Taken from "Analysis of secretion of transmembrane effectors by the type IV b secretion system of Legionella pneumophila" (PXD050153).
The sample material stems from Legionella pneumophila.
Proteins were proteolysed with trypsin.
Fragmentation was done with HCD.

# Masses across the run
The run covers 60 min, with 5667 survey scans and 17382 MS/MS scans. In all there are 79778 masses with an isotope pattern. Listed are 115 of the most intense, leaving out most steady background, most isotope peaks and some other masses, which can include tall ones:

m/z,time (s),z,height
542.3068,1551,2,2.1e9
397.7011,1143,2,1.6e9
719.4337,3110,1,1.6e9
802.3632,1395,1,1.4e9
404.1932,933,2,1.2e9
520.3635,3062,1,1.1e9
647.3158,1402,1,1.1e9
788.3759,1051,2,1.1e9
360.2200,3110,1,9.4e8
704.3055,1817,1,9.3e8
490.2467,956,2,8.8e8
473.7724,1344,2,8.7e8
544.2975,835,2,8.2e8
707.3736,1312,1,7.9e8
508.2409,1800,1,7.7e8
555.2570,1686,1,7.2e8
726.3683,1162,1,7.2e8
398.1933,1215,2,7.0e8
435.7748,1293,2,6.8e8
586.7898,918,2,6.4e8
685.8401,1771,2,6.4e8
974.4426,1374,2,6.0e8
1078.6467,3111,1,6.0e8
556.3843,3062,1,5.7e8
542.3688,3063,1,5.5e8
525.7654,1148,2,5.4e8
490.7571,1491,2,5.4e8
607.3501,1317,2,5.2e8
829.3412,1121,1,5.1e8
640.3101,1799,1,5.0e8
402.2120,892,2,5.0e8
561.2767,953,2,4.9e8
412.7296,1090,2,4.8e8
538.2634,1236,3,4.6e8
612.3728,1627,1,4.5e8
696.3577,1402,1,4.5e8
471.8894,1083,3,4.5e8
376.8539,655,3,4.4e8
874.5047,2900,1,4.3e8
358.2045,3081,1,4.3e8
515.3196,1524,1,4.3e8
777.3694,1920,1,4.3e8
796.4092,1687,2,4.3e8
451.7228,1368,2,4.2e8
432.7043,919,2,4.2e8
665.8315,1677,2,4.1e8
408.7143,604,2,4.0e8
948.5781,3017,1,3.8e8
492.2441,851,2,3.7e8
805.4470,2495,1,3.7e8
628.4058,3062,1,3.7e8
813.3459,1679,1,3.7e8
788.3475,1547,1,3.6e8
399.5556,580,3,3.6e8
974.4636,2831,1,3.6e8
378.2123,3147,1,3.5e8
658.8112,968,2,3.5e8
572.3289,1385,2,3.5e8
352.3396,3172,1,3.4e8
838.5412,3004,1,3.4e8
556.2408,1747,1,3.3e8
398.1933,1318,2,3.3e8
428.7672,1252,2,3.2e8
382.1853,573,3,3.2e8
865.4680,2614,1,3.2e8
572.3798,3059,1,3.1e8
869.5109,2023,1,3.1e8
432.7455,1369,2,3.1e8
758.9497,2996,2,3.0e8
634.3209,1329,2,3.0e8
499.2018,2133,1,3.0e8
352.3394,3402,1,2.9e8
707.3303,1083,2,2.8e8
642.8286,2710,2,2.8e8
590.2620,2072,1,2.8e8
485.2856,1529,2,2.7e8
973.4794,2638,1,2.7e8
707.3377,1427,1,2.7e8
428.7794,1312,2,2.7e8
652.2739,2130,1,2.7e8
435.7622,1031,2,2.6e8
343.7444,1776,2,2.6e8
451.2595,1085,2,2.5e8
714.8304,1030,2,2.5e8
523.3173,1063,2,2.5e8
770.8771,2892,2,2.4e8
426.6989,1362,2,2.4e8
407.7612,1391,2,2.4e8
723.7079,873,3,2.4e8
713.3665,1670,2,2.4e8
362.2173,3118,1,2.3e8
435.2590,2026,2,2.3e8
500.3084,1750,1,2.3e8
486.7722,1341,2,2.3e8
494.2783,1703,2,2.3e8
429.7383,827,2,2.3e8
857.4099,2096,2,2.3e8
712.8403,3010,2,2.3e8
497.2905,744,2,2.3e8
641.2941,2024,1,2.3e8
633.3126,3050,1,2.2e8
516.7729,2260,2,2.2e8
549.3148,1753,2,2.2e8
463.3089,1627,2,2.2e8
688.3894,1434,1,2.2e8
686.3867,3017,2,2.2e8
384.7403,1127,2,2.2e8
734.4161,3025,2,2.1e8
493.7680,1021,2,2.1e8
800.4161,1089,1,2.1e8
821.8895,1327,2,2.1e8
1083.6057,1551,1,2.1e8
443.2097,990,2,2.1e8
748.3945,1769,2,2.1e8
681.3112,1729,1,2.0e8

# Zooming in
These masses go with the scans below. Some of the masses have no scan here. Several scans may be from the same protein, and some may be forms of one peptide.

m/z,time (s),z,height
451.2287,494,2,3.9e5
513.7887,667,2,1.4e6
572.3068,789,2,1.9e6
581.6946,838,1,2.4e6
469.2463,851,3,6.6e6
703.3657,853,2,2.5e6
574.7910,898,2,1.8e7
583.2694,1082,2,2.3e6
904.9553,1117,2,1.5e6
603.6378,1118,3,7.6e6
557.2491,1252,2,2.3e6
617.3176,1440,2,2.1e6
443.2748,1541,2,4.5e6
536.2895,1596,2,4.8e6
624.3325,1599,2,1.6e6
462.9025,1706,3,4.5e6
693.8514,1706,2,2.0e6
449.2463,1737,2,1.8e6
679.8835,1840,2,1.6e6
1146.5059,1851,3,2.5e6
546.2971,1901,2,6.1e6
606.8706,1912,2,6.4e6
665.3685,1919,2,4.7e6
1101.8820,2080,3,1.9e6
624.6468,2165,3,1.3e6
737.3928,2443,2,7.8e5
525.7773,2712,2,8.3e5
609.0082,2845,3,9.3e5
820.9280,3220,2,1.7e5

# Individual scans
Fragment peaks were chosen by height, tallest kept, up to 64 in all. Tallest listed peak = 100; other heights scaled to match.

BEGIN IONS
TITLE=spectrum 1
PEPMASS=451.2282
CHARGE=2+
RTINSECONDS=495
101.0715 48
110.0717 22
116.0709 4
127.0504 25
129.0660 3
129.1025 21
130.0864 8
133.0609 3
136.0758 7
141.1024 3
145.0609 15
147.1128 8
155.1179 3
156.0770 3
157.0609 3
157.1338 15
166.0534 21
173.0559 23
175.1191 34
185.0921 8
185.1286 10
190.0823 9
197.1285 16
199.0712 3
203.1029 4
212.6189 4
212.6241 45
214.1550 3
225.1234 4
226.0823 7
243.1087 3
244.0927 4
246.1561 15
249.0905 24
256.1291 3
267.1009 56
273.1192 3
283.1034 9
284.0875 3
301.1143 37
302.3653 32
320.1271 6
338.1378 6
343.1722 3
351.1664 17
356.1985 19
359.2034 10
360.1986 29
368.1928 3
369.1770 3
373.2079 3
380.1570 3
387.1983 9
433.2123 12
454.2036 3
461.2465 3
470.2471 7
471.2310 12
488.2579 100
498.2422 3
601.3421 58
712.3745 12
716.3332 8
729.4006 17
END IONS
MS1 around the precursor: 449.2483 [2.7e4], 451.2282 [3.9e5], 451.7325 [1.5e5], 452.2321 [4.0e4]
Interpretation: GDQIQNAR
P(correct): 99%
Source protein: UDP-N-acetylglucosamine--N-acetylmuramyl-(pentapeptide) pyrophosphoryl-undecaprenol N-acetylglucosamine transferase (murG, Q5ZXC4)
Fragment assignments:
  175.1191 y1
  246.1561 y2
  360.1986 y3
  488.2579 y4
  601.3421 y5
  729.4006 y6
  173.0559 b2
  301.1143 b3
  343.1722 y3-NH3
  470.2471 y4-H2O
  471.2310 y4-NH3
  712.3745 y6-NH3
  283.1034 b3-H2O
  284.0875 b3-NH3
  145.0609 a2
  273.1192 a3
  243.1087 internal-QN
  244.0927 internal-DQ
  101.0715 imm(Q)

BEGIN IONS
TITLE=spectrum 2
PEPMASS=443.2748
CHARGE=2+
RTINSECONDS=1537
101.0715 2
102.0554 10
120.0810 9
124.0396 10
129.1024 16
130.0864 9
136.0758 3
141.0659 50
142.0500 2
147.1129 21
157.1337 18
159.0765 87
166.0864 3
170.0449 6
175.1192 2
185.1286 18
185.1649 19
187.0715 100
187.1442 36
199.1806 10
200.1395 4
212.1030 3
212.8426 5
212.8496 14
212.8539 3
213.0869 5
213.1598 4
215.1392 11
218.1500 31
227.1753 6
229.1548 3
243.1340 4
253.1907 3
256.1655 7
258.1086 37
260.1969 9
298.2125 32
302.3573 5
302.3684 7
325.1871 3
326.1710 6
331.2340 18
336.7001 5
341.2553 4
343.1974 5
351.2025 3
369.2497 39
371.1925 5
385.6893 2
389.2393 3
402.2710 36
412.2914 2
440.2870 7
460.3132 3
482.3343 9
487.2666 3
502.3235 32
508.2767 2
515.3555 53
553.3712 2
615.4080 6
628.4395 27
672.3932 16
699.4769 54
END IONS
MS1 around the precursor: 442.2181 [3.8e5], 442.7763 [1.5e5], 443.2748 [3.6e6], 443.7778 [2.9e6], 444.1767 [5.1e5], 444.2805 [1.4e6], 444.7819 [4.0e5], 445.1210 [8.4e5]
Interpretation: GEALIAIAK
P(correct): 99%
Source protein: ATP-dependent Clp protease ATP-binding subunit ClpX (clpX, Q5ZUE0)
Fragment assignments:
  147.1129 y1
  218.1500 y2
  331.2340 y3
  402.2710 y4
  515.3555 y5
  628.4395 y6
  699.4769 y7
  187.0715 b2
  258.1086 b3
  371.1925 b4
  129.1024 y1-H2O
  130.0864 y1-NH3
  200.1395 y2-H2O
  159.0765 a2
  343.1974 a4
  157.1337 internal-AL-CO
  185.1286 internal-AL
  199.1806 internal-LI-CO
  227.1753 internal-LI
  256.1655 internal-AIA
  298.2125 internal-ALI
  369.2497 internal-ALIA
  102.0554 imm(E)

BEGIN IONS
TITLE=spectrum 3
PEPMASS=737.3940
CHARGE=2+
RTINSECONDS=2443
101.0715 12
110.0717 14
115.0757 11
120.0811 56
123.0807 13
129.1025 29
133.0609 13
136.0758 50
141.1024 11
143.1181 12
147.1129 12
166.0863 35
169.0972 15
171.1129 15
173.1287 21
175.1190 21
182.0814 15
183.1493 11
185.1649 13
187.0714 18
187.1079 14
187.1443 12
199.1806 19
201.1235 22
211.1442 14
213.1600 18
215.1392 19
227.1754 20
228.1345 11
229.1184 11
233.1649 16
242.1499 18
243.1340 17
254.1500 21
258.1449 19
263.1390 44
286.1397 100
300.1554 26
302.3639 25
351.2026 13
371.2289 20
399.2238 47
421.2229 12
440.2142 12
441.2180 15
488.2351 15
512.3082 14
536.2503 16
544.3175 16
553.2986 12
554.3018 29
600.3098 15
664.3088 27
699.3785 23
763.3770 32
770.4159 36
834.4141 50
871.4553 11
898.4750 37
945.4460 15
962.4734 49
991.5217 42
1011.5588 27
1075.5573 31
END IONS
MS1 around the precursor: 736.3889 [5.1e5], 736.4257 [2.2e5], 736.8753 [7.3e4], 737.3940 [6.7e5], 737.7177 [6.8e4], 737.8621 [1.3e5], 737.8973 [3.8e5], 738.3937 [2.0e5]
Interpretation: ADVLLQAVQDVM(ox)R
P(correct): 99%
Source protein: UDP-N-acetylglucosamine--N-acetylmuramyl-(pentapeptide) pyrophosphoryl-undecaprenol N-acetylglucosamine transferase (murG, Q5ZXC4)
Fragment assignments:
  175.1190 y1
  421.2229 y3
  536.2503 y4
  664.3088 y5
  763.3770 y6
  834.4141 y7
  962.4734 y8
  1075.5573 y9
  187.0714 b2
  286.1397 b3
  399.2238 b4
  512.3082 b5
  600.3098 y5-CH4SO
  699.3785 y6-CH4SO
  770.4159 y7-CH4SO
  898.4750 y8-CH4SO
  945.4460 y8-NH3
  1011.5588 y9-CH4SO
  258.1449 a3
  371.2289 a4
  101.0715 imm(Q)

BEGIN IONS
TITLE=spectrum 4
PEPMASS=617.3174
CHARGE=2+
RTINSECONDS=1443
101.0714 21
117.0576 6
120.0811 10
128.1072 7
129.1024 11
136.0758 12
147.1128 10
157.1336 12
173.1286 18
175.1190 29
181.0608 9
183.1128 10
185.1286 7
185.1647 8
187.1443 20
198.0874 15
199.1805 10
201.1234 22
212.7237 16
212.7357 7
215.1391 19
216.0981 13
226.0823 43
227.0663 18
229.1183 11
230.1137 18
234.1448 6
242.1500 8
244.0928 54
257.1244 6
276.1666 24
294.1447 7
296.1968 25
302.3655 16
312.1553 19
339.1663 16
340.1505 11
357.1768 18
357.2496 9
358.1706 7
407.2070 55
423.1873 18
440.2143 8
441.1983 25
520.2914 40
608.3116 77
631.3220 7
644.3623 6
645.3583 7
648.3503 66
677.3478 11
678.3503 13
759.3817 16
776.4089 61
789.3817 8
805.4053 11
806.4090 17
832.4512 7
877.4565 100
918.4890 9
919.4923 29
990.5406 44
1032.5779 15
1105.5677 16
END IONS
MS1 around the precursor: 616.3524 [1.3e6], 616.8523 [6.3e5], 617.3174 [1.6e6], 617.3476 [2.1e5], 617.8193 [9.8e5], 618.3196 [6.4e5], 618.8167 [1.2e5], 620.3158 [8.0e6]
Interpretation: QDITQQIMTR
P(correct): 99%
Source protein: NADH-quinone oxidoreductase subunit J (JBJ86_04405, A0AAN5PGL2)
Fragment assignments:
  175.1190 y1
  276.1666 y2
  407.2070 y3
  520.2914 y4
  648.3503 y5
  776.4089 y6
  877.4565 y7
  990.5406 y8
  1105.5677 y9
  244.0928 b2
  357.1768 b3
  631.3220 y5-NH3
  759.3817 y6-NH3
  226.0823 b2-H2O
  227.0663 b2-NH3
  339.1663 b3-H2O
  340.1505 b3-NH3
  440.2143 b4-H2O
  441.1983 b4-NH3
  101.0714 a1
  216.0981 a2
  608.3116 prec-H2O++
  187.1443 internal-IT-CO
  201.1234 internal-DI-CO
  215.1391 internal-IT
  229.1183 internal-DI
  230.1137 internal-TQ
  242.1500 internal-QI
  257.1244 internal-QQ
  358.1706 internal-TQQ

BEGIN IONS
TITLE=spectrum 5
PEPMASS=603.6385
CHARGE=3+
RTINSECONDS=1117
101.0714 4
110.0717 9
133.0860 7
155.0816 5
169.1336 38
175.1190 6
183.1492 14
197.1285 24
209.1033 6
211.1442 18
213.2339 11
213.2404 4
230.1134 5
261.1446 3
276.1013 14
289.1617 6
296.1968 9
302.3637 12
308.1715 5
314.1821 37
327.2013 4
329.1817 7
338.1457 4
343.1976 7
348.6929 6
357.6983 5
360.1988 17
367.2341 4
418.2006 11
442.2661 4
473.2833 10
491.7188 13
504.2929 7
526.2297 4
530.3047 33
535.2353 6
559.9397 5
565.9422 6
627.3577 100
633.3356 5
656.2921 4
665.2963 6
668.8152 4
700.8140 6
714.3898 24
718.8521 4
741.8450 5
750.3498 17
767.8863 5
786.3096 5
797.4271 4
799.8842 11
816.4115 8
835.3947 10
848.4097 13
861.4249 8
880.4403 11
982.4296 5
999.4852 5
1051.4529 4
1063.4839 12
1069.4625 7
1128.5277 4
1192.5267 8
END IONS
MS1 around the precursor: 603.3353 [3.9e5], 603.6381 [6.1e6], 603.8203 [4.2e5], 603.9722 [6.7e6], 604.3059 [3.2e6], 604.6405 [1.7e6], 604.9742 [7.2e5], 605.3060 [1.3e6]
Interpretation: IPVVAHESDM(ox)SPGLANR
P(correct): 99%
Source protein: UDP-N-acetylglucosamine--N-acetylmuramyl-(pentapeptide) pyrophosphoryl-undecaprenol N-acetylglucosamine transferase (murG, Q5ZXC4)
Fragment assignments:
  175.1190 y1
  289.1617 y2
  360.1988 y3
  473.2833 y4
  530.3047 y5
  627.3577 y6
  314.1821 y6++
  714.3898 y7
  357.6983 y7++
  861.4249 y8
  1063.4839 y10
  1192.5267 y11
  665.2963 y12++
  700.8140 y13++
  750.3498 y14++
  799.8842 y15++
  848.4097 y16++
  565.9422 y16+++
  211.1442 b2
  668.8152 b13++
  348.6929 y7-H2O++
  797.4271 y8-CH4SO
  999.4852 y10-CH4SO
  1128.5277 y11-CH4SO
  656.2921 y12-H2O++
  767.8863 y15-CH4SO++
  816.4115 y16-CH4SO++
  183.1492 a2
  155.0816 internal-PG
  169.1336 internal-PV-CO
  197.1285 internal-PV
  209.1033 internal-AH
  296.1968 internal-PVV
  308.1715 internal-VAH
  338.1457 internal-AHE
  367.2341 internal-PVVA
  504.2929 internal-PVVAH
  633.3356 internal-PVVAHE
  110.0717 imm(H)

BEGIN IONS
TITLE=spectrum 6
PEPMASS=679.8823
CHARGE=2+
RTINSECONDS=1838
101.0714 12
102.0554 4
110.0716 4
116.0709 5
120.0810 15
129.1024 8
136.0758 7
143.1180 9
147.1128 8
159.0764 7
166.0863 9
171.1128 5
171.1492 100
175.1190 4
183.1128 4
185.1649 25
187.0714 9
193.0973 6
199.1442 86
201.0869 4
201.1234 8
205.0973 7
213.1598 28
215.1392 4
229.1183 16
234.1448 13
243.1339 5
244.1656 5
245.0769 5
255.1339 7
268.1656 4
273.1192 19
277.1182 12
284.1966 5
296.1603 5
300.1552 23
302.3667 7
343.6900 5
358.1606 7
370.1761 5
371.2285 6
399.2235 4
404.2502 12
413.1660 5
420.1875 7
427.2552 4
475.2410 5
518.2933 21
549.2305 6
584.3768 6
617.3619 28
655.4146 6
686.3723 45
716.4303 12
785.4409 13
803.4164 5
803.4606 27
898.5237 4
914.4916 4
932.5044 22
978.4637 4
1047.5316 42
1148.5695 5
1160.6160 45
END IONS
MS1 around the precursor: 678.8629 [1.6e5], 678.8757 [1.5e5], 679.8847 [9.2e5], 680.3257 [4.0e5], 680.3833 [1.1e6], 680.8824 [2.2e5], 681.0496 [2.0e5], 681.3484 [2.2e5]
Interpretation: VVIDESVVNGLSK
P(correct): 99%
Source protein: ATP-dependent Clp protease ATP-binding subunit ClpX (clpX, Q5ZUE0)
Fragment assignments:
  147.1128 y1
  234.1448 y2
  404.2502 y4
  518.2933 y5
  617.3619 y6
  716.4303 y7
  803.4606 y8
  932.5044 y9
  1047.5316 y10
  1160.6160 y11
  199.1442 b2
  427.2552 b4
  129.1024 y1-H2O
  914.4916 y9-H2O
  171.1492 a2
  143.1180 internal-GL-CO
  171.1128 internal-GL
  183.1128 internal-LS-H2O
  185.1649 internal-VI-CO
  201.1234 internal-LS
  213.1598 internal-VI
  229.1183 internal-ID
  245.0769 internal-DE
  358.1606 internal-IDE
  102.0554 imm(E)

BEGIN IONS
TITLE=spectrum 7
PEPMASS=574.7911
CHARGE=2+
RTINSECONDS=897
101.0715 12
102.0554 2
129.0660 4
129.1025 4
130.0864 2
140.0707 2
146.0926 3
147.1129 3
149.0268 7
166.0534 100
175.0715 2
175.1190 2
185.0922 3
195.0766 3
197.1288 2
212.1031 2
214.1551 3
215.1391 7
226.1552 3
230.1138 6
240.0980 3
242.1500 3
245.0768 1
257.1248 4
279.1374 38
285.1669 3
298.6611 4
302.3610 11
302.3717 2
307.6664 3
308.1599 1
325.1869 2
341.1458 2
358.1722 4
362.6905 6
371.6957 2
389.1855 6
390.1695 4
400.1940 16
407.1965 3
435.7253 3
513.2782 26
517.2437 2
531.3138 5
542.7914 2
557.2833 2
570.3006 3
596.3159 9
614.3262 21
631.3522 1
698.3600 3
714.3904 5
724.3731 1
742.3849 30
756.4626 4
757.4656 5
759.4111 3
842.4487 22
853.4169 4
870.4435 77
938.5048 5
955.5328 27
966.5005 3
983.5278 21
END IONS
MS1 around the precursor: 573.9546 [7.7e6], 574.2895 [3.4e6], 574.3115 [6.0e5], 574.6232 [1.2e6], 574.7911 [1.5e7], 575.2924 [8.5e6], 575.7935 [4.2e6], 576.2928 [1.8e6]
Interpretation: RQDITQQIM(ox)
P(correct): 99%
Source protein: NADH-quinone oxidoreductase subunit J (JBJ86_04405, A0AAN5PGL2)
Fragment assignments:
  166.0534 y1
  279.1374 y2
  407.1965 y3
  285.1669 b2
  400.1940 b3
  513.2782 b4
  614.3262 b5
  307.6664 b5++
  742.3849 b6
  371.6957 b6++
  870.4435 b7
  435.7253 b7++
  983.5278 b8
  102.0554 y1-CH4SO
  215.1391 y2-CH4SO
  389.1855 y3-H2O
  390.1695 y3-NH3
  517.2437 y4-H2O
  596.3159 b5-H2O
  298.6611 b5-H2O++
  724.3731 b6-H2O
  362.6905 b6-H2O++
  853.4169 b7-NH3
  966.5005 b8-NH3
  714.3904 a6
  842.4487 a7
  955.5328 a8
  542.7914 prec-CH4SO++
  212.1031 internal-TQ-H2O
  214.1551 internal-QI-CO
  230.1138 internal-TQ
  242.1500 internal-QI
  257.1248 internal-QQ
  358.1722 internal-TQQ
  101.0715 imm(Q)

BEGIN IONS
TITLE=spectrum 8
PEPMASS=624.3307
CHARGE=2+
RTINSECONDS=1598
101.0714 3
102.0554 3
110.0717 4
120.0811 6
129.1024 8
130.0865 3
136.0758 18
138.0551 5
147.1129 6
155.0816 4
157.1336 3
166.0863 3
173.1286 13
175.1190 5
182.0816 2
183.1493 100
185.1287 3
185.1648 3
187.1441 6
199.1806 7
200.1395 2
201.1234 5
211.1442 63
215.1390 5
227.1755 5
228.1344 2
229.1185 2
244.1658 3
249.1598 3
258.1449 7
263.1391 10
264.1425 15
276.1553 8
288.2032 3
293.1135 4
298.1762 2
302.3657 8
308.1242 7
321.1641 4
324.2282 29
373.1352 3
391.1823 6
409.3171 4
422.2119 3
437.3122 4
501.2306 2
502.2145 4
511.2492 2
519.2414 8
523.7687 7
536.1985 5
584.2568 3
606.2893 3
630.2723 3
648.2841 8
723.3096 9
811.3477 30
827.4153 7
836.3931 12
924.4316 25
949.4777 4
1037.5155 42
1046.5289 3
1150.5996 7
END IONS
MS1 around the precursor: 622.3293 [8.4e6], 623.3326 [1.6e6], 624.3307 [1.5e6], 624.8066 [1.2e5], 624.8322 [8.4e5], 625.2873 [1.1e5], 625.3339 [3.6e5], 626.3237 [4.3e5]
Interpretation: PILIYEQDEK
P(correct): 99%
Source protein: ATP-dependent Clp protease ATP-binding subunit ClpX (clpX, Q5ZUE0)
Fragment assignments:
  147.1129 y1
  276.1553 y2
  391.1823 y3
  519.2414 y4
  648.2841 y5
  811.3477 y6
  924.4316 y7
  1037.5155 y8
  1150.5996 y9
  211.1442 b2
  324.2282 b3
  437.3122 b4
  129.1024 y1-H2O
  130.0865 y1-NH3
  258.1449 y2-H2O
  501.2306 y4-H2O
  502.2145 y4-NH3
  630.2723 y5-H2O
  183.1493 a2
  409.3171 a4
  199.1806 internal-IL-CO
  227.1755 internal-IL
  293.1135 internal-YE
  373.1352 internal-EQD
  536.1985 internal-YEQD
  101.0714 imm(Q)
  102.0554 imm(E)
  136.0758 imm(Y)

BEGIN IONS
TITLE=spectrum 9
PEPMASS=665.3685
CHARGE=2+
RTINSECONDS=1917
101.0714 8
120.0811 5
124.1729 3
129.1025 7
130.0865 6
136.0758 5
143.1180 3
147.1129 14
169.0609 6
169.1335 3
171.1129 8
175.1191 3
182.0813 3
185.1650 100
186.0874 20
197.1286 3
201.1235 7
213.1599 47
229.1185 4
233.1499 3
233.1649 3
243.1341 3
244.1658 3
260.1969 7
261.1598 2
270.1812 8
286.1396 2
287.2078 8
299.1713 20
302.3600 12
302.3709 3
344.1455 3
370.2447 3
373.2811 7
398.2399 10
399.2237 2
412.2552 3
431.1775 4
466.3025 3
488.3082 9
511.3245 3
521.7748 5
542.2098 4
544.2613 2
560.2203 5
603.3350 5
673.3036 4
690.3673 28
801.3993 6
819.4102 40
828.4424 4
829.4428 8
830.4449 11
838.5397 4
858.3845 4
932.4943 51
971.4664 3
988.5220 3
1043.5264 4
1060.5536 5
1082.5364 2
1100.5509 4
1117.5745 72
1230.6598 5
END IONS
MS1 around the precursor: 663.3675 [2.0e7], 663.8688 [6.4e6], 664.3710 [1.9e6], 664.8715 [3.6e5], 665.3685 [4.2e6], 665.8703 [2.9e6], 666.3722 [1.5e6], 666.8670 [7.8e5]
Interpretation: VLGQLESDDLIK
P(correct): 99%
Source protein: ATP-dependent Clp protease ATP-binding subunit ClpX (clpX, Q5ZUE0)
Fragment assignments:
  147.1129 y1
  260.1969 y2
  373.2811 y3
  488.3082 y4
  603.3350 y5
  690.3673 y6
  819.4102 y7
  932.4943 y8
  1060.5536 y9
  1117.5745 y10
  1230.6598 y11
  213.1599 b2
  270.1812 b3
  398.2399 b4
  511.3245 b5
  129.1025 y1-H2O
  130.0865 y1-NH3
  801.3993 y7-H2O
  1043.5264 y9-NH3
  521.7748 y9-H2O++
  1100.5509 y10-NH3
  185.1650 a2
  370.2447 a4
  143.1180 internal-LG-CO
  171.1129 internal-LG
  186.0874 internal-GQ
  201.1235 internal-DL-CO
  229.1185 internal-DL
  243.1341 internal-LE
  299.1713 internal-LGQ
  344.1455 internal-DDL
  412.2552 internal-LGQL
  431.1775 internal-SDDL
  101.0714 imm(Q)

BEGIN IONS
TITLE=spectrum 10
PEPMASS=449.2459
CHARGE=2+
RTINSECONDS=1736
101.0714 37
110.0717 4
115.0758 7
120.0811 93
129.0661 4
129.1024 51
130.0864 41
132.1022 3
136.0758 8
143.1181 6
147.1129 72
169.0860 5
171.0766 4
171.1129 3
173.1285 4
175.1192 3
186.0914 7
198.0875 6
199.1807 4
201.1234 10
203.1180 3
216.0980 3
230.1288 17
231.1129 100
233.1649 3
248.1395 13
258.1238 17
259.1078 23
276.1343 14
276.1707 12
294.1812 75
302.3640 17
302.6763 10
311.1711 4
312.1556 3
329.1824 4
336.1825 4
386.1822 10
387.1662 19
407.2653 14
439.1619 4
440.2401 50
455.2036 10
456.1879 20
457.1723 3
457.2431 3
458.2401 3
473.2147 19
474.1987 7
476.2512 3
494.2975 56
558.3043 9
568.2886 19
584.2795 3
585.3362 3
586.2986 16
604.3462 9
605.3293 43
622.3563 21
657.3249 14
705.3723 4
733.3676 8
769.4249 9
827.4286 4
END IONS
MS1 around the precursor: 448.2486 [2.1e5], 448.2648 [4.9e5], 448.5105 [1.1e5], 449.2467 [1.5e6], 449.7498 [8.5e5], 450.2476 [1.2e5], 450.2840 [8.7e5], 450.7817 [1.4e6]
Interpretation: QFQSLFK
P(correct): 99%
Source protein: ATP-dependent Clp protease ATP-binding subunit ClpX (clpX, Q5ZUE0)
Fragment assignments:
  147.1129 y1
  294.1812 y2
  407.2653 y3
  494.2975 y4
  622.3563 y5
  769.4249 y6
  276.1343 b2
  129.1024 y1-H2O
  130.0864 y1-NH3
  276.1707 y2-H2O
  604.3462 y5-H2O
  605.3293 y5-NH3
  302.6763 y5-H2O++
  258.1238 b2-H2O
  259.1078 b2-NH3
  386.1822 b3-H2O
  387.1662 b3-NH3
  473.2147 b4-H2O
  474.1987 b4-NH3
  586.2986 b5-H2O
  733.3676 b6-H2O
  101.0714 a1
  248.1395 a2
  440.2401 prec-H2O++
  173.1285 internal-SL-CO
  198.0875 internal-QS-H2O
  201.1234 internal-SL
  216.0980 internal-QS
  311.1711 internal-QSL-H2O
  329.1824 internal-QSL
  476.2512 internal-FQSL
  120.0811 imm(F)

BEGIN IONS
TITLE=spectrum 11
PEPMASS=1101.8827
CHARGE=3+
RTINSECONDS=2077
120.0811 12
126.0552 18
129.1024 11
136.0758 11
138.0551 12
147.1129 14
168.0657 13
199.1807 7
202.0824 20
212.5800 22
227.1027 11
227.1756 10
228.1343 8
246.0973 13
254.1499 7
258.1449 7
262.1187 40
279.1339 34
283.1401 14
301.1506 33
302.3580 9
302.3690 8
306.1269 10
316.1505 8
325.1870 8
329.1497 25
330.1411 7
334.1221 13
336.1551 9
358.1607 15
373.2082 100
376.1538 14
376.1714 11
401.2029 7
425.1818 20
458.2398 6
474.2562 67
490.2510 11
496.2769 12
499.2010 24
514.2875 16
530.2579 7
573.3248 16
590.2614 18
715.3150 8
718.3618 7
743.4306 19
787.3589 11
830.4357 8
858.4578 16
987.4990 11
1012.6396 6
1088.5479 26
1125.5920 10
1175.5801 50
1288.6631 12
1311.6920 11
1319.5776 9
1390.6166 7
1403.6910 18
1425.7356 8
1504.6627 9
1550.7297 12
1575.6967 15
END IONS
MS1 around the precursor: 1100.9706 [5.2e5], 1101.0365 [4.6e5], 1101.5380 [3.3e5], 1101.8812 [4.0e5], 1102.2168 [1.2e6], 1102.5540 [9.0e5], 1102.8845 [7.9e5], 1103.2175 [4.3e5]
Interpretation: NSVQTQEKPLSVNSQLM(ox)DLSTEDGLVTPEK
P(correct): 99%
Source protein: NADH-quinone oxidoreductase subunit J (JBJ86_04405, A0AAN5PGL2)
Fragment assignments:
  147.1129 y1
  373.2082 y3
  474.2562 y4
  573.3248 y5
  743.4306 y7
  858.4578 y8
  987.4990 y9
  1088.5479 y10
  1175.5801 y11
  1288.6631 y12
  1403.6910 y13
  1550.7297 y14
  202.0824 b2
  301.1506 b3
  530.2579 b5
  787.3589 b7
  1125.5920 b10
  1311.6920 b12
  1425.7356 b13
  129.1024 y1-H2O
  258.1449 y2-H2O
  283.1401 b3-H2O
  227.1027 internal-PE
  228.1343 internal-VQ
  316.1505 internal-DLS
  330.1411 internal-NSQ
  376.1538 internal-LM(ox)D

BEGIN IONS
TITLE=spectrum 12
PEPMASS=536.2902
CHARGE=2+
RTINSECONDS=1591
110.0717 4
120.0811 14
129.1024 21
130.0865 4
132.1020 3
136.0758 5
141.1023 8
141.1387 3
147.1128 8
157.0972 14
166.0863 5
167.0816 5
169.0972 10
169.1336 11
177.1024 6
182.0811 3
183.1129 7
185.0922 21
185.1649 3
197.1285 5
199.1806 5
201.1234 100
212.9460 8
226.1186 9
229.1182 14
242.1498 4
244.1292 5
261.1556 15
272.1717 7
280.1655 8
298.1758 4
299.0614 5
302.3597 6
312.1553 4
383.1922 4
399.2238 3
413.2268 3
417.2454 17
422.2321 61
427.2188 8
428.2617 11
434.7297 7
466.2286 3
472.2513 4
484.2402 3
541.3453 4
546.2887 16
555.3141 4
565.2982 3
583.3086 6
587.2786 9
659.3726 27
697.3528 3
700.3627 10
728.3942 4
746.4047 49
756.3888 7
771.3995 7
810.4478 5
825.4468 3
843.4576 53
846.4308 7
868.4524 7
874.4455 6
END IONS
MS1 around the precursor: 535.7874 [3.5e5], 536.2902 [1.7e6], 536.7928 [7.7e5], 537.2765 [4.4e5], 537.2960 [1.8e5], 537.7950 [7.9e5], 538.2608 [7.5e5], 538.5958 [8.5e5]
Interpretation: DLPSLEGVNK
P(correct): 99%
Source protein: ATP-dependent Clp protease ATP-binding subunit ClpX (clpX, Q5ZUE0)
Fragment assignments:
  147.1128 y1
  261.1556 y2
  417.2454 y4
  546.2887 y5
  659.3726 y6
  746.4047 y7
  843.4576 y8
  422.2321 y8++
  229.1182 b2
  129.1024 y1-H2O
  130.0865 y1-NH3
  244.1292 y2-NH3
  728.3942 y7-H2O
  825.4468 y8-H2O
  413.2268 y8-H2O++
  201.1234 a2
  298.1758 a3
  157.0972 internal-GV
  167.0816 internal-PS-H2O
  185.0922 internal-PS
  399.2238 internal-LEGV
  427.2188 internal-PSLE
  484.2402 internal-PSLEG
  583.3086 internal-PSLEGV

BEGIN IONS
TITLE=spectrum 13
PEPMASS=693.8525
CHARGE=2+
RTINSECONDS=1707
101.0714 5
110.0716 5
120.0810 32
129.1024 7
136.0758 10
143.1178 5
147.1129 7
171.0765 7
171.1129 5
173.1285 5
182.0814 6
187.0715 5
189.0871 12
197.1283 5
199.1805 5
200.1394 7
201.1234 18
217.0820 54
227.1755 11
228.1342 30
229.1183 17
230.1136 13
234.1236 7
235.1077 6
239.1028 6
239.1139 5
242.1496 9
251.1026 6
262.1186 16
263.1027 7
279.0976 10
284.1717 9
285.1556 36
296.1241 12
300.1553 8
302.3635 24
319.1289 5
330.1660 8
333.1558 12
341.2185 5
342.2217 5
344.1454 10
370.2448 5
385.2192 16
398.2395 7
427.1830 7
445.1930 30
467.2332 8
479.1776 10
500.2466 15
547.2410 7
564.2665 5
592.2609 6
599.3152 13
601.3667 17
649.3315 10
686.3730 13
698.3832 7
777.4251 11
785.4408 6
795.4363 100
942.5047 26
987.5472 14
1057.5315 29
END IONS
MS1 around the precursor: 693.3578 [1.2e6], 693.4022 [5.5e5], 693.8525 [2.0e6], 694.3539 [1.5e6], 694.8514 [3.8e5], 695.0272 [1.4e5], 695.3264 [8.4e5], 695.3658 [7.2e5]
Interpretation: TDIDFPVVDTHK
P(correct): 99%
Source protein: Carboxymuconolactone decarboxylase family protein (JBJ86_10360, A0AAN5NF55)
Fragment assignments:
  147.1129 y1
  284.1717 y2
  385.2192 y3
  500.2466 y4
  599.3152 y5
  698.3832 y6
  795.4363 y7
  942.5047 y8
  1057.5315 y9
  217.0820 b2
  330.1660 b3
  445.1930 b4
  592.2609 b5
  129.1024 y1-H2O
  777.4251 y7-H2O
  427.1830 b4-H2O
  189.0871 a2
  564.2665 a5
  197.1283 internal-PV
  201.1234 internal-DI-CO
  229.1183 internal-DI
  235.1077 internal-DF-CO
  239.1139 internal-TH
  263.1027 internal-DF
  344.1454 internal-DID
  649.3315 internal-PVVDTH
  110.0716 imm(H)
  120.0810 imm(F)

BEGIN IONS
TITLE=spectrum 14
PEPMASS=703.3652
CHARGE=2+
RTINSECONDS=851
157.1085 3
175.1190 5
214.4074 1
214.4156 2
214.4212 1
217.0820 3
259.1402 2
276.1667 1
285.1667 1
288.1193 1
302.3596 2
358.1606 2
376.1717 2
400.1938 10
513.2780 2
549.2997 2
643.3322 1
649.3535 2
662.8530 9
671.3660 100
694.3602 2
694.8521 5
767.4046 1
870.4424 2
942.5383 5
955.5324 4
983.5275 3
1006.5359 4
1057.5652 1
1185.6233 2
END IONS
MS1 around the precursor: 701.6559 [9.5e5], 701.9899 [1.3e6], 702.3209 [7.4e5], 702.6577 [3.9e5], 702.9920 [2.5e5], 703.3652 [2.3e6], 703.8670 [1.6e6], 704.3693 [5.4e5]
Against scan 7, this peptide measures about 257.15 Da heavier. The peaks in common include that scan's b2, b3, b4, b7 and b8.
Interpretation: RQDITQQIM(ox)TR
P(correct): 99%
Source protein: NADH-quinone oxidoreductase subunit J (JBJ86_04405, A0AAN5PGL2)
Fragment assignments:
  175.1190 y1
  276.1667 y2
  1006.5359 y8
  285.1667 b2
  400.1938 b3
  513.2780 b4
  870.4424 b7
  983.5275 b8
  157.1085 y1-H2O
  259.1402 y2-NH3
  942.5383 y8-CH4SO
  1057.5652 y9-CH4SO
  1185.6233 y10-CH4SO
  955.5324 a8
  671.3660 prec-CH4SO++
  694.3602 prec-H2O++
  694.8521 prec-NH3++

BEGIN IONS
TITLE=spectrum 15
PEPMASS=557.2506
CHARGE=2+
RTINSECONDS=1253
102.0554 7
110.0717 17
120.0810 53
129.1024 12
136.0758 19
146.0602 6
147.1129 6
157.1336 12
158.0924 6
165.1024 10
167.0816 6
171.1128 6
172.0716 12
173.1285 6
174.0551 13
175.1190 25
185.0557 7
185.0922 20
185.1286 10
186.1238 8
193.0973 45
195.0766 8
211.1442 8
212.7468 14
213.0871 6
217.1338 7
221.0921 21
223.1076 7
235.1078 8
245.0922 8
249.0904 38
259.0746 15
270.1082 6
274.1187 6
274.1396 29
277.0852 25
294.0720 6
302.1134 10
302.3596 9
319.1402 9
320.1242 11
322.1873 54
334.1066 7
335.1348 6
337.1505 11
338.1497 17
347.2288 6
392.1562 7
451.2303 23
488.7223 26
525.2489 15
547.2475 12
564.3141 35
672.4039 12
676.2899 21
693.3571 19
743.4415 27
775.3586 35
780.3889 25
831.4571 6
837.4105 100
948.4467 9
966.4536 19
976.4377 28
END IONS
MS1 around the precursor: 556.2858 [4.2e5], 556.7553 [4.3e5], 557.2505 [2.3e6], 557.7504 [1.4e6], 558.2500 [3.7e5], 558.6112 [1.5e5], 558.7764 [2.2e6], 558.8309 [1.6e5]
Interpretation: M(ox)EGSELEFR
P(correct): 99%
Source protein: ATP-dependent Clp protease ATP-binding subunit ClpX (clpX, Q5ZUE0)
Fragment assignments:
  175.1190 y1
  322.1873 y2
  451.2303 y3
  564.3141 y4
  693.3571 y5
  780.3889 y6
  837.4105 y7
  966.4536 y8
  277.0852 b2
  334.1066 b3
  158.0924 y1-NH3
  948.4467 y8-H2O
  213.0871 b2-CH4SO
  259.0746 b2-H2O
  270.1082 b3-CH4SO
  249.0904 a2
  525.2489 prec-CH4SO++
  102.0554 imm(E)
  120.0810 imm(F)

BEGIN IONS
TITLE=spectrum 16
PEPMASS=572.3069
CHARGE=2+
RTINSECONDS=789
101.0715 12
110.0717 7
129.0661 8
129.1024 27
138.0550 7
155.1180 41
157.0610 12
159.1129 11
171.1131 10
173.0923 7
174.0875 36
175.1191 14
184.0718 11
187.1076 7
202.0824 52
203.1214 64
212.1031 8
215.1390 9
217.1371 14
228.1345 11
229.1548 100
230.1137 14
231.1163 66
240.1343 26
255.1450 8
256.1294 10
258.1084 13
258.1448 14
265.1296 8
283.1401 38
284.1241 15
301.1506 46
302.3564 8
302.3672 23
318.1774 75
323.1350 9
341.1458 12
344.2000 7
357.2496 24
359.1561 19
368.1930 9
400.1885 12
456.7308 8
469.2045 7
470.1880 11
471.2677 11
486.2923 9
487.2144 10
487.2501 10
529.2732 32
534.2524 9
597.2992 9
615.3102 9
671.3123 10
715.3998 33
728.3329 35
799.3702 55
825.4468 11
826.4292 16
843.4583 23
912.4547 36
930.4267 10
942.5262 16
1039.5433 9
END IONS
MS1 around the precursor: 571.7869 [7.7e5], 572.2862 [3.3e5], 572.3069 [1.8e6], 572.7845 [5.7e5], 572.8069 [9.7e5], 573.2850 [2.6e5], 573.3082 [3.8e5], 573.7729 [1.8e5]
Interpretation: NSVQTQEKPL
P(correct): 99%
Source protein: NADH-quinone oxidoreductase subunit J (JBJ86_04405, A0AAN5PGL2)
Fragment assignments:
  229.1548 y2
  357.2496 y3
  486.2923 y4
  715.3998 y6
  843.4583 y7
  942.5262 y8
  202.0824 b2
  301.1506 b3
  825.4468 y7-H2O
  826.4292 y7-NH3
  184.0718 b2-H2O
  283.1401 b3-H2O
  284.1241 b3-NH3
  174.0875 a2
  341.1458 internal-TQE-H2O
  359.1561 internal-TQE
  487.2144 internal-QTQE
  487.2501 internal-TQEK
  101.0715 imm(Q)

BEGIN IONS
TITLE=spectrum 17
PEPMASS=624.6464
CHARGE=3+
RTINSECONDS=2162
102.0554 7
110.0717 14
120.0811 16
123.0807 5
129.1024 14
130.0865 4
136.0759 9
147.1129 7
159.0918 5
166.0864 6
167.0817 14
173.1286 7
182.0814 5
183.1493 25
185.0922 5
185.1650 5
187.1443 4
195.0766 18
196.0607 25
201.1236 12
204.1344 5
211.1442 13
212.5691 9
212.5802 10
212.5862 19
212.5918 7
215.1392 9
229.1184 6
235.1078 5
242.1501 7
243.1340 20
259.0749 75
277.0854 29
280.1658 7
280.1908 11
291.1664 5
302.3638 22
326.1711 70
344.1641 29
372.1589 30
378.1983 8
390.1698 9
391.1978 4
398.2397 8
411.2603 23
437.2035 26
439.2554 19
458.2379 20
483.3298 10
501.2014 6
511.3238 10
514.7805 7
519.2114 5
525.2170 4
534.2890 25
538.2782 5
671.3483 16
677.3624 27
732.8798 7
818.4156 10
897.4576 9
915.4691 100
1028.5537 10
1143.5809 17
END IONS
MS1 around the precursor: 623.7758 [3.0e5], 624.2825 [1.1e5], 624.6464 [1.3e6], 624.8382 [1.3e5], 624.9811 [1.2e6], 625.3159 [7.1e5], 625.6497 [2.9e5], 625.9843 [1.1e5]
Interpretation: EM(ox)IEPLDIPFHGVSSGK
P(correct): 99%
Source protein: UDP-N-acetylglucosamine--N-acetylmuramyl-(pentapeptide) pyrophosphoryl-undecaprenol N-acetylglucosamine transferase (murG, Q5ZXC4)
Fragment assignments:
  147.1129 y1
  204.1344 y2
  291.1664 y3
  378.1983 y4
  534.2890 y6
  671.3483 y7
  818.4156 y8
  915.4691 y9
  458.2379 y9++
  1028.5537 y10
  514.7805 y10++
  1143.5809 y11
  677.3624 y13++
  277.0854 b2
  390.1698 b3
  519.2114 b4
  129.1024 y1-H2O
  130.0865 y1-NH3
  897.4576 y9-H2O
  732.8798 y14-H2O++
  259.0749 b2-H2O
  326.1711 b3-CH4SO
  372.1589 b3-H2O
  501.2014 b4-H2O
  102.0554 a1
  183.1493 internal-PL-CO
  201.1236 internal-LD-CO
  211.1442 internal-PL
  215.1392 internal-IE-CO
  229.1184 internal-LD
  243.1340 internal-IE
  439.2554 internal-PLDI
  538.2782 internal-PFHGV
  110.0717 imm(H)
  120.0811 imm(F)

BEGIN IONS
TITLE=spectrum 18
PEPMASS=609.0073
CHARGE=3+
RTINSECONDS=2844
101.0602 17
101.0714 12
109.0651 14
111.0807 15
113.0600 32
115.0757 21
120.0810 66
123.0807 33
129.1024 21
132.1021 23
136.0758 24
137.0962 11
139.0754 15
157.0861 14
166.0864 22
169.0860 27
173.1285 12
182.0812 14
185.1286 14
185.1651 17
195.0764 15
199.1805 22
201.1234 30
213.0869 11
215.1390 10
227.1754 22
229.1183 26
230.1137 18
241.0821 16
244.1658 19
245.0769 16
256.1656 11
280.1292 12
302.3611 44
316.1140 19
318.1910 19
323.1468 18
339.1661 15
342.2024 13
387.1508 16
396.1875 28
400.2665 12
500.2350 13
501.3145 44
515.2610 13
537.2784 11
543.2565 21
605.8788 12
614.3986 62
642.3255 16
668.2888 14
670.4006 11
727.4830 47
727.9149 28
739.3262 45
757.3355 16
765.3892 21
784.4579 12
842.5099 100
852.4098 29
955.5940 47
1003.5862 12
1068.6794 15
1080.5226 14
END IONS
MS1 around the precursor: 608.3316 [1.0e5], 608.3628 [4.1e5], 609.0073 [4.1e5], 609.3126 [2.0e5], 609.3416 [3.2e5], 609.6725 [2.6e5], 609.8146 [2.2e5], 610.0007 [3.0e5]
Interpretation: QELDEAALIDILTRPK
P(correct): 99%
Source protein: ATP-dependent Clp protease ATP-binding subunit ClpX (clpX, Q5ZUE0)
Fragment assignments:
  244.1658 y2
  400.2665 y3
  501.3145 y4
  614.3986 y5
  727.4830 y6
  842.5099 y7
  955.5940 y8
  1068.6794 y9
  605.8788 y11++
  670.4006 y12++
  727.9149 y13++
  784.4579 y14++
  757.3355 b7
  129.1024 y1-H2O
  241.0821 b2-NH3
  668.2888 b6-H2O
  739.3262 b7-H2O
  852.4098 b8-H2O
  1080.5226 b10-H2O
  101.0714 a1
  230.1137 a2
  256.1656 internal-AAL
  316.1140 internal-DEA
  342.2024 internal-LID
  387.1508 internal-DEAA

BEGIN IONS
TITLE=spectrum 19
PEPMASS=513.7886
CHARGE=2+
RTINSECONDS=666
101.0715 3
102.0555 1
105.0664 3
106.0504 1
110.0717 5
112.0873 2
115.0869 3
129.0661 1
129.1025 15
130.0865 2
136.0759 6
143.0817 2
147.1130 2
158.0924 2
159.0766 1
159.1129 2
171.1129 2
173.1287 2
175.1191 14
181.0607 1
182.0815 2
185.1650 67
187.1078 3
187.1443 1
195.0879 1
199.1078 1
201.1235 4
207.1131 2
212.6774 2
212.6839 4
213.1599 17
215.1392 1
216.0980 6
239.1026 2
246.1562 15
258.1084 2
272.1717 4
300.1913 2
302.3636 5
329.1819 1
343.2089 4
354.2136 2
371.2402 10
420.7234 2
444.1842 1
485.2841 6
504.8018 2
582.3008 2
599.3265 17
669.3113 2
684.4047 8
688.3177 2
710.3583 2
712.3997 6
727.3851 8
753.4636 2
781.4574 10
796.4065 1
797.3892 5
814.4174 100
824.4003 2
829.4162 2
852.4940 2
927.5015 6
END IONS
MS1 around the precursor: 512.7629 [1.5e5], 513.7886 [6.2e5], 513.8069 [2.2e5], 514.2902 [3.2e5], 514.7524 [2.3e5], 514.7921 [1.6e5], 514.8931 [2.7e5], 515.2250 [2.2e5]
Interpretation: VISQNNPVR
P(correct): 99%
Source protein: NADH-quinone oxidoreductase subunit J (JBJ86_04405, A0AAN5PGL2)
Fragment assignments:
  175.1191 y1
  371.2402 y3
  485.2841 y4
  599.3265 y5
  727.3851 y6
  814.4174 y7
  927.5015 y8
  213.1599 b2
  300.1913 b3
  158.0924 y1-NH3
  354.2136 y3-NH3
  582.3008 y5-NH3
  710.3583 y6-NH3
  796.4065 y7-H2O
  797.3892 y7-NH3
  185.1650 a2
  173.1287 internal-IS-CO
  201.1235 internal-IS
  216.0980 internal-SQ
  329.1819 internal-ISQ
  444.1842 internal-SQNN
  101.0715 imm(Q)
  112.0873 imm(R-NH3)

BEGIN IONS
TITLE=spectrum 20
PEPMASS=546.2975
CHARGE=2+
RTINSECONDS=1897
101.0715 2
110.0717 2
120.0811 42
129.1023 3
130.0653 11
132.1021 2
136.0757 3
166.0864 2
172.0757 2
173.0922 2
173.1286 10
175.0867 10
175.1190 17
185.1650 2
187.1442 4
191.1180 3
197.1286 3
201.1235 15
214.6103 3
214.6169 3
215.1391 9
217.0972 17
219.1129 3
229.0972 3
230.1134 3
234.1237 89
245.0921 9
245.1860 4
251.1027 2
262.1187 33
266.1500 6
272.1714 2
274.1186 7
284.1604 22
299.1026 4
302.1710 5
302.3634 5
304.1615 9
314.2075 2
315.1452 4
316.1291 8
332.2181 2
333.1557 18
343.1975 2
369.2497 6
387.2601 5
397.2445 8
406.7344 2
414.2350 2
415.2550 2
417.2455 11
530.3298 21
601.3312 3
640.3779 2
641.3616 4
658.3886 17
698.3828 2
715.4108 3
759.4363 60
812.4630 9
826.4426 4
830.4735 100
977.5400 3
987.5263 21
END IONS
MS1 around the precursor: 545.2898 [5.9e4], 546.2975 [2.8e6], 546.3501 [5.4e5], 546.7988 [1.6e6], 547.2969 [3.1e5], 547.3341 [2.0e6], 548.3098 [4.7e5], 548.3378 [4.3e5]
Interpretation: NFATQLIER
P(correct): 99%
Source protein: Carboxymuconolactone decarboxylase family protein (JBJ86_10360, A0AAN5NF55)
Fragment assignments:
  175.1190 y1
  304.1615 y2
  417.2455 y3
  530.3298 y4
  658.3886 y5
  759.4363 y6
  830.4735 y7
  977.5400 y8
  262.1187 b2
  333.1557 b3
  640.3779 y5-H2O
  641.3616 y5-NH3
  812.4630 y7-H2O
  406.7344 y7-H2O++
  245.0921 b2-NH3
  315.1452 b3-H2O
  316.1291 b3-NH3
  234.1237 a2
  173.0922 internal-AT
  191.1180 internal-FA-CO
  219.1129 internal-FA
  230.1134 internal-TQ
  343.1975 internal-TQL
  414.2350 internal-ATQL
  101.0715 imm(Q)
  120.0811 imm(F)

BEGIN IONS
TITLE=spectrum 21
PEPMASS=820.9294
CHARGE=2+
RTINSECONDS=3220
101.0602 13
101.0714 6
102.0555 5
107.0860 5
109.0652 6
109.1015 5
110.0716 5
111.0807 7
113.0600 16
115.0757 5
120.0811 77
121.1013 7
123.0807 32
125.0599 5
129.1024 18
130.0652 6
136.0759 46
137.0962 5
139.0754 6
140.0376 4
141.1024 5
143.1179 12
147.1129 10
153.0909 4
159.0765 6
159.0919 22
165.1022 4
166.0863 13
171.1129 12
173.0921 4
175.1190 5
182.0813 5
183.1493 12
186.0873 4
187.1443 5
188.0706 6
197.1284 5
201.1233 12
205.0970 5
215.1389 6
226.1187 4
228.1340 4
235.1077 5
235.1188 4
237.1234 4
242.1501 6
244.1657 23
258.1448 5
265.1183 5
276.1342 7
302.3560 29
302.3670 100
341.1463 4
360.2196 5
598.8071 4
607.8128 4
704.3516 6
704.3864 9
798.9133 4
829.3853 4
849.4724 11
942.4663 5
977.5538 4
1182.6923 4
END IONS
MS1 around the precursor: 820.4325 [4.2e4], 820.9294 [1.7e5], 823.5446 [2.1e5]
Interpretation: no reliable match

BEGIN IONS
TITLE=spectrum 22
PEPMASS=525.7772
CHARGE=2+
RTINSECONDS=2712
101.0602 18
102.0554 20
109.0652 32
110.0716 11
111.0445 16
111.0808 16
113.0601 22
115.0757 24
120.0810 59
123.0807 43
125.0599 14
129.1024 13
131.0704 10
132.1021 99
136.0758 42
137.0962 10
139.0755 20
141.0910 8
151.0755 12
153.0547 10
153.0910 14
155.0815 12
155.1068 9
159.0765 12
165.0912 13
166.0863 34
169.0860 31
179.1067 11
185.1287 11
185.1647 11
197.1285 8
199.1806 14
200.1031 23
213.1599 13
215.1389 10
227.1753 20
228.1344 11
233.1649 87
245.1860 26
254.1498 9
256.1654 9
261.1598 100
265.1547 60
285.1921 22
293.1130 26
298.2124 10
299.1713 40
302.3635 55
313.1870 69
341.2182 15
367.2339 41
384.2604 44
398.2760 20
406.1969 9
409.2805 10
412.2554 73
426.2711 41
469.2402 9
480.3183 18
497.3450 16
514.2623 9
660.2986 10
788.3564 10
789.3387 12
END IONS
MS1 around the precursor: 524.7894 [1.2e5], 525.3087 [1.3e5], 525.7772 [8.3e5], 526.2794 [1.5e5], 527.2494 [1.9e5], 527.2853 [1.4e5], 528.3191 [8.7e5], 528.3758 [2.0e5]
Interpretation: AGANSLYEIL
P(correct): 70%
Source protein: UDP-N-acetylglucosamine--N-acetylmuramyl-(pentapeptide) pyrophosphoryl-undecaprenol N-acetylglucosamine transferase (murG, Q5ZXC4), if the peptide is right
Fragment assignments:
  132.1021 y1
  245.1860 y2
  200.1031 b3
  514.2623 b6
  227.1753 y2-H2O
  660.2986 b7-NH3
  788.3564 b8-H2O
  789.3387 b8-NH3
  102.0554 imm(E)
  136.0758 imm(Y)

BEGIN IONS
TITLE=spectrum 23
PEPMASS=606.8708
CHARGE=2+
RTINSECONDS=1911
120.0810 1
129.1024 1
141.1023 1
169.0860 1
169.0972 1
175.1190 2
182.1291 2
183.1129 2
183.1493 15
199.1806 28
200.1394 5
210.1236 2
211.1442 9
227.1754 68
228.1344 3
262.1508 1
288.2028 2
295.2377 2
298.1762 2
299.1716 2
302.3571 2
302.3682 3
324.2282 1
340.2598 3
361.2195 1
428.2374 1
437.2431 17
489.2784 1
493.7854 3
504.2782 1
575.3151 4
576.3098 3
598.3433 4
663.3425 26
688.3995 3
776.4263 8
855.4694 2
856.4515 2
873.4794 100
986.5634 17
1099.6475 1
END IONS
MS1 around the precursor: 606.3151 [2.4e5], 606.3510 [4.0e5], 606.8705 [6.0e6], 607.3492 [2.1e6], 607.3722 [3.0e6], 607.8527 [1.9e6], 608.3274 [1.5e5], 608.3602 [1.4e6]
Interpretation: ILIPISSQVSR
P(correct): 99%
Source protein: UDP-N-acetylglucosamine--N-acetylmuramyl-(pentapeptide) pyrophosphoryl-undecaprenol N-acetylglucosamine transferase (murG, Q5ZXC4)
Fragment assignments:
  175.1190 y1
  262.1508 y2
  361.2195 y3
  489.2784 y4
  576.3098 y5
  663.3425 y6
  776.4263 y7
  873.4794 y8
  437.2431 y8++
  986.5634 y9
  493.7854 y9++
  1099.6475 y10
  227.1754 b2
  340.2598 b3
  855.4694 y8-H2O
  856.4515 y8-NH3
  428.2374 y8-H2O++
  199.1806 a2
  183.1493 internal-IP-CO
  200.1394 internal-QV-CO
  211.1442 internal-IP
  228.1344 internal-QV
  298.1762 internal-PIS
  324.2282 internal-LIP

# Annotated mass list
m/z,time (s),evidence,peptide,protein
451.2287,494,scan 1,GDQIQNAR,murG
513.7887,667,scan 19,VISQNNPVR,NADH-quinone oxidoreductase subunit J (A0AAN5PGL2)
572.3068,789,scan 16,NSVQTQEKPL,NADH-quinone oxidoreductase subunit J (A0AAN5PGL2)
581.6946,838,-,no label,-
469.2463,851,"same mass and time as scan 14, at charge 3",RQDITQQIM(ox)TR,NADH-quinone oxidoreductase subunit J (A0AAN5PGL2)
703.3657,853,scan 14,RQDITQQIM(ox)TR,NADH-quinone oxidoreductase subunit J (A0AAN5PGL2)
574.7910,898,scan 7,RQDITQQIM(ox),NADH-quinone oxidoreductase subunit J (A0AAN5PGL2)
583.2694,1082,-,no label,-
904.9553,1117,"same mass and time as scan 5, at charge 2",IPVVAHESDM(ox)SPGLANR,murG
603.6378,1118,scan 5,IPVVAHESDM(ox)SPGLANR,murG
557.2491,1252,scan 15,M(ox)EGSELEFR,clpX
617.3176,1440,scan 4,QDITQQIMTR,NADH-quinone oxidoreductase subunit J (A0AAN5PGL2)
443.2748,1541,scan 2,GEALIAIAK,clpX
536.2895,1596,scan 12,DLPSLEGVNK,clpX
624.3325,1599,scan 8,PILIYEQDEK,clpX
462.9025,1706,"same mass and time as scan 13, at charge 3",TDIDFPVVDTHK,Carboxymuconolactone decarboxylase family protein (A0AAN5NF55)
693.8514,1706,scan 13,TDIDFPVVDTHK,Carboxymuconolactone decarboxylase family protein (A0AAN5NF55)
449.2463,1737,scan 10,QFQSLFK,clpX
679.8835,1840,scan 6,VVIDESVVNGLSK,clpX
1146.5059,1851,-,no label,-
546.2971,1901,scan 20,NFATQLIER,Carboxymuconolactone decarboxylase family protein (A0AAN5NF55)
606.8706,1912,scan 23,ILIPISSQVSR,murG
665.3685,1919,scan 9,VLGQLESDDLIK,clpX
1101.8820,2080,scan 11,NSVQTQEKPLSVNSQLM(ox)DLSTEDGLVTPEK,NADH-quinone oxidoreductase subunit J (A0AAN5PGL2)
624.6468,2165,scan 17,EM(ox)IEPLDIPFHGVSSGK,murG
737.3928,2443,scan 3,ADVLLQAVQDVM(ox)R,murG
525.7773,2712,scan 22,AGANSLYEIL (uncertain),"murG, if the peptide is right"
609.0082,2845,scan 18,QELDEAALIDILTRPK,clpX
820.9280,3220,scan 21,no label,-

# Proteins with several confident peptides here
- Scans 1, 3, 5, 17 and 23: 5 peptides of UDP-N-acetylglucosamine--N-acetylmuramyl-(pentapeptide) pyrophosphoryl-undecaprenol N-acetylglucosamine transferase (murG, Q5ZXC4). These scans cover residues 45-61, 116-132, 278-296 and 314-326 of its 363 residues. Scan 22 may belong here too.
- Scans 2, 6, 8, 9, 10, 12, 15 and 18: 8 peptides of ATP-dependent Clp protease ATP-binding subunit ClpX (clpX, Q5ZUE0). These scans cover residues 284-295, 313-328, 334-358 and 384-416 of its 424 residues.
- Scans 4, 7, 11, 14, 16 and 19: 6 peptides of NADH-quinone oxidoreductase subunit J (JBJ86_04405, A0AAN5PGL2). These scans cover residues 24-32, 119-148 and 195-205 of its 219 residues.
- Scans 13 and 20: 2 peptides of Carboxymuconolactone decarboxylase family protein (JBJ86_10360, A0AAN5NF55). These scans cover residues 116-124 and 168-179 of its 184 residues.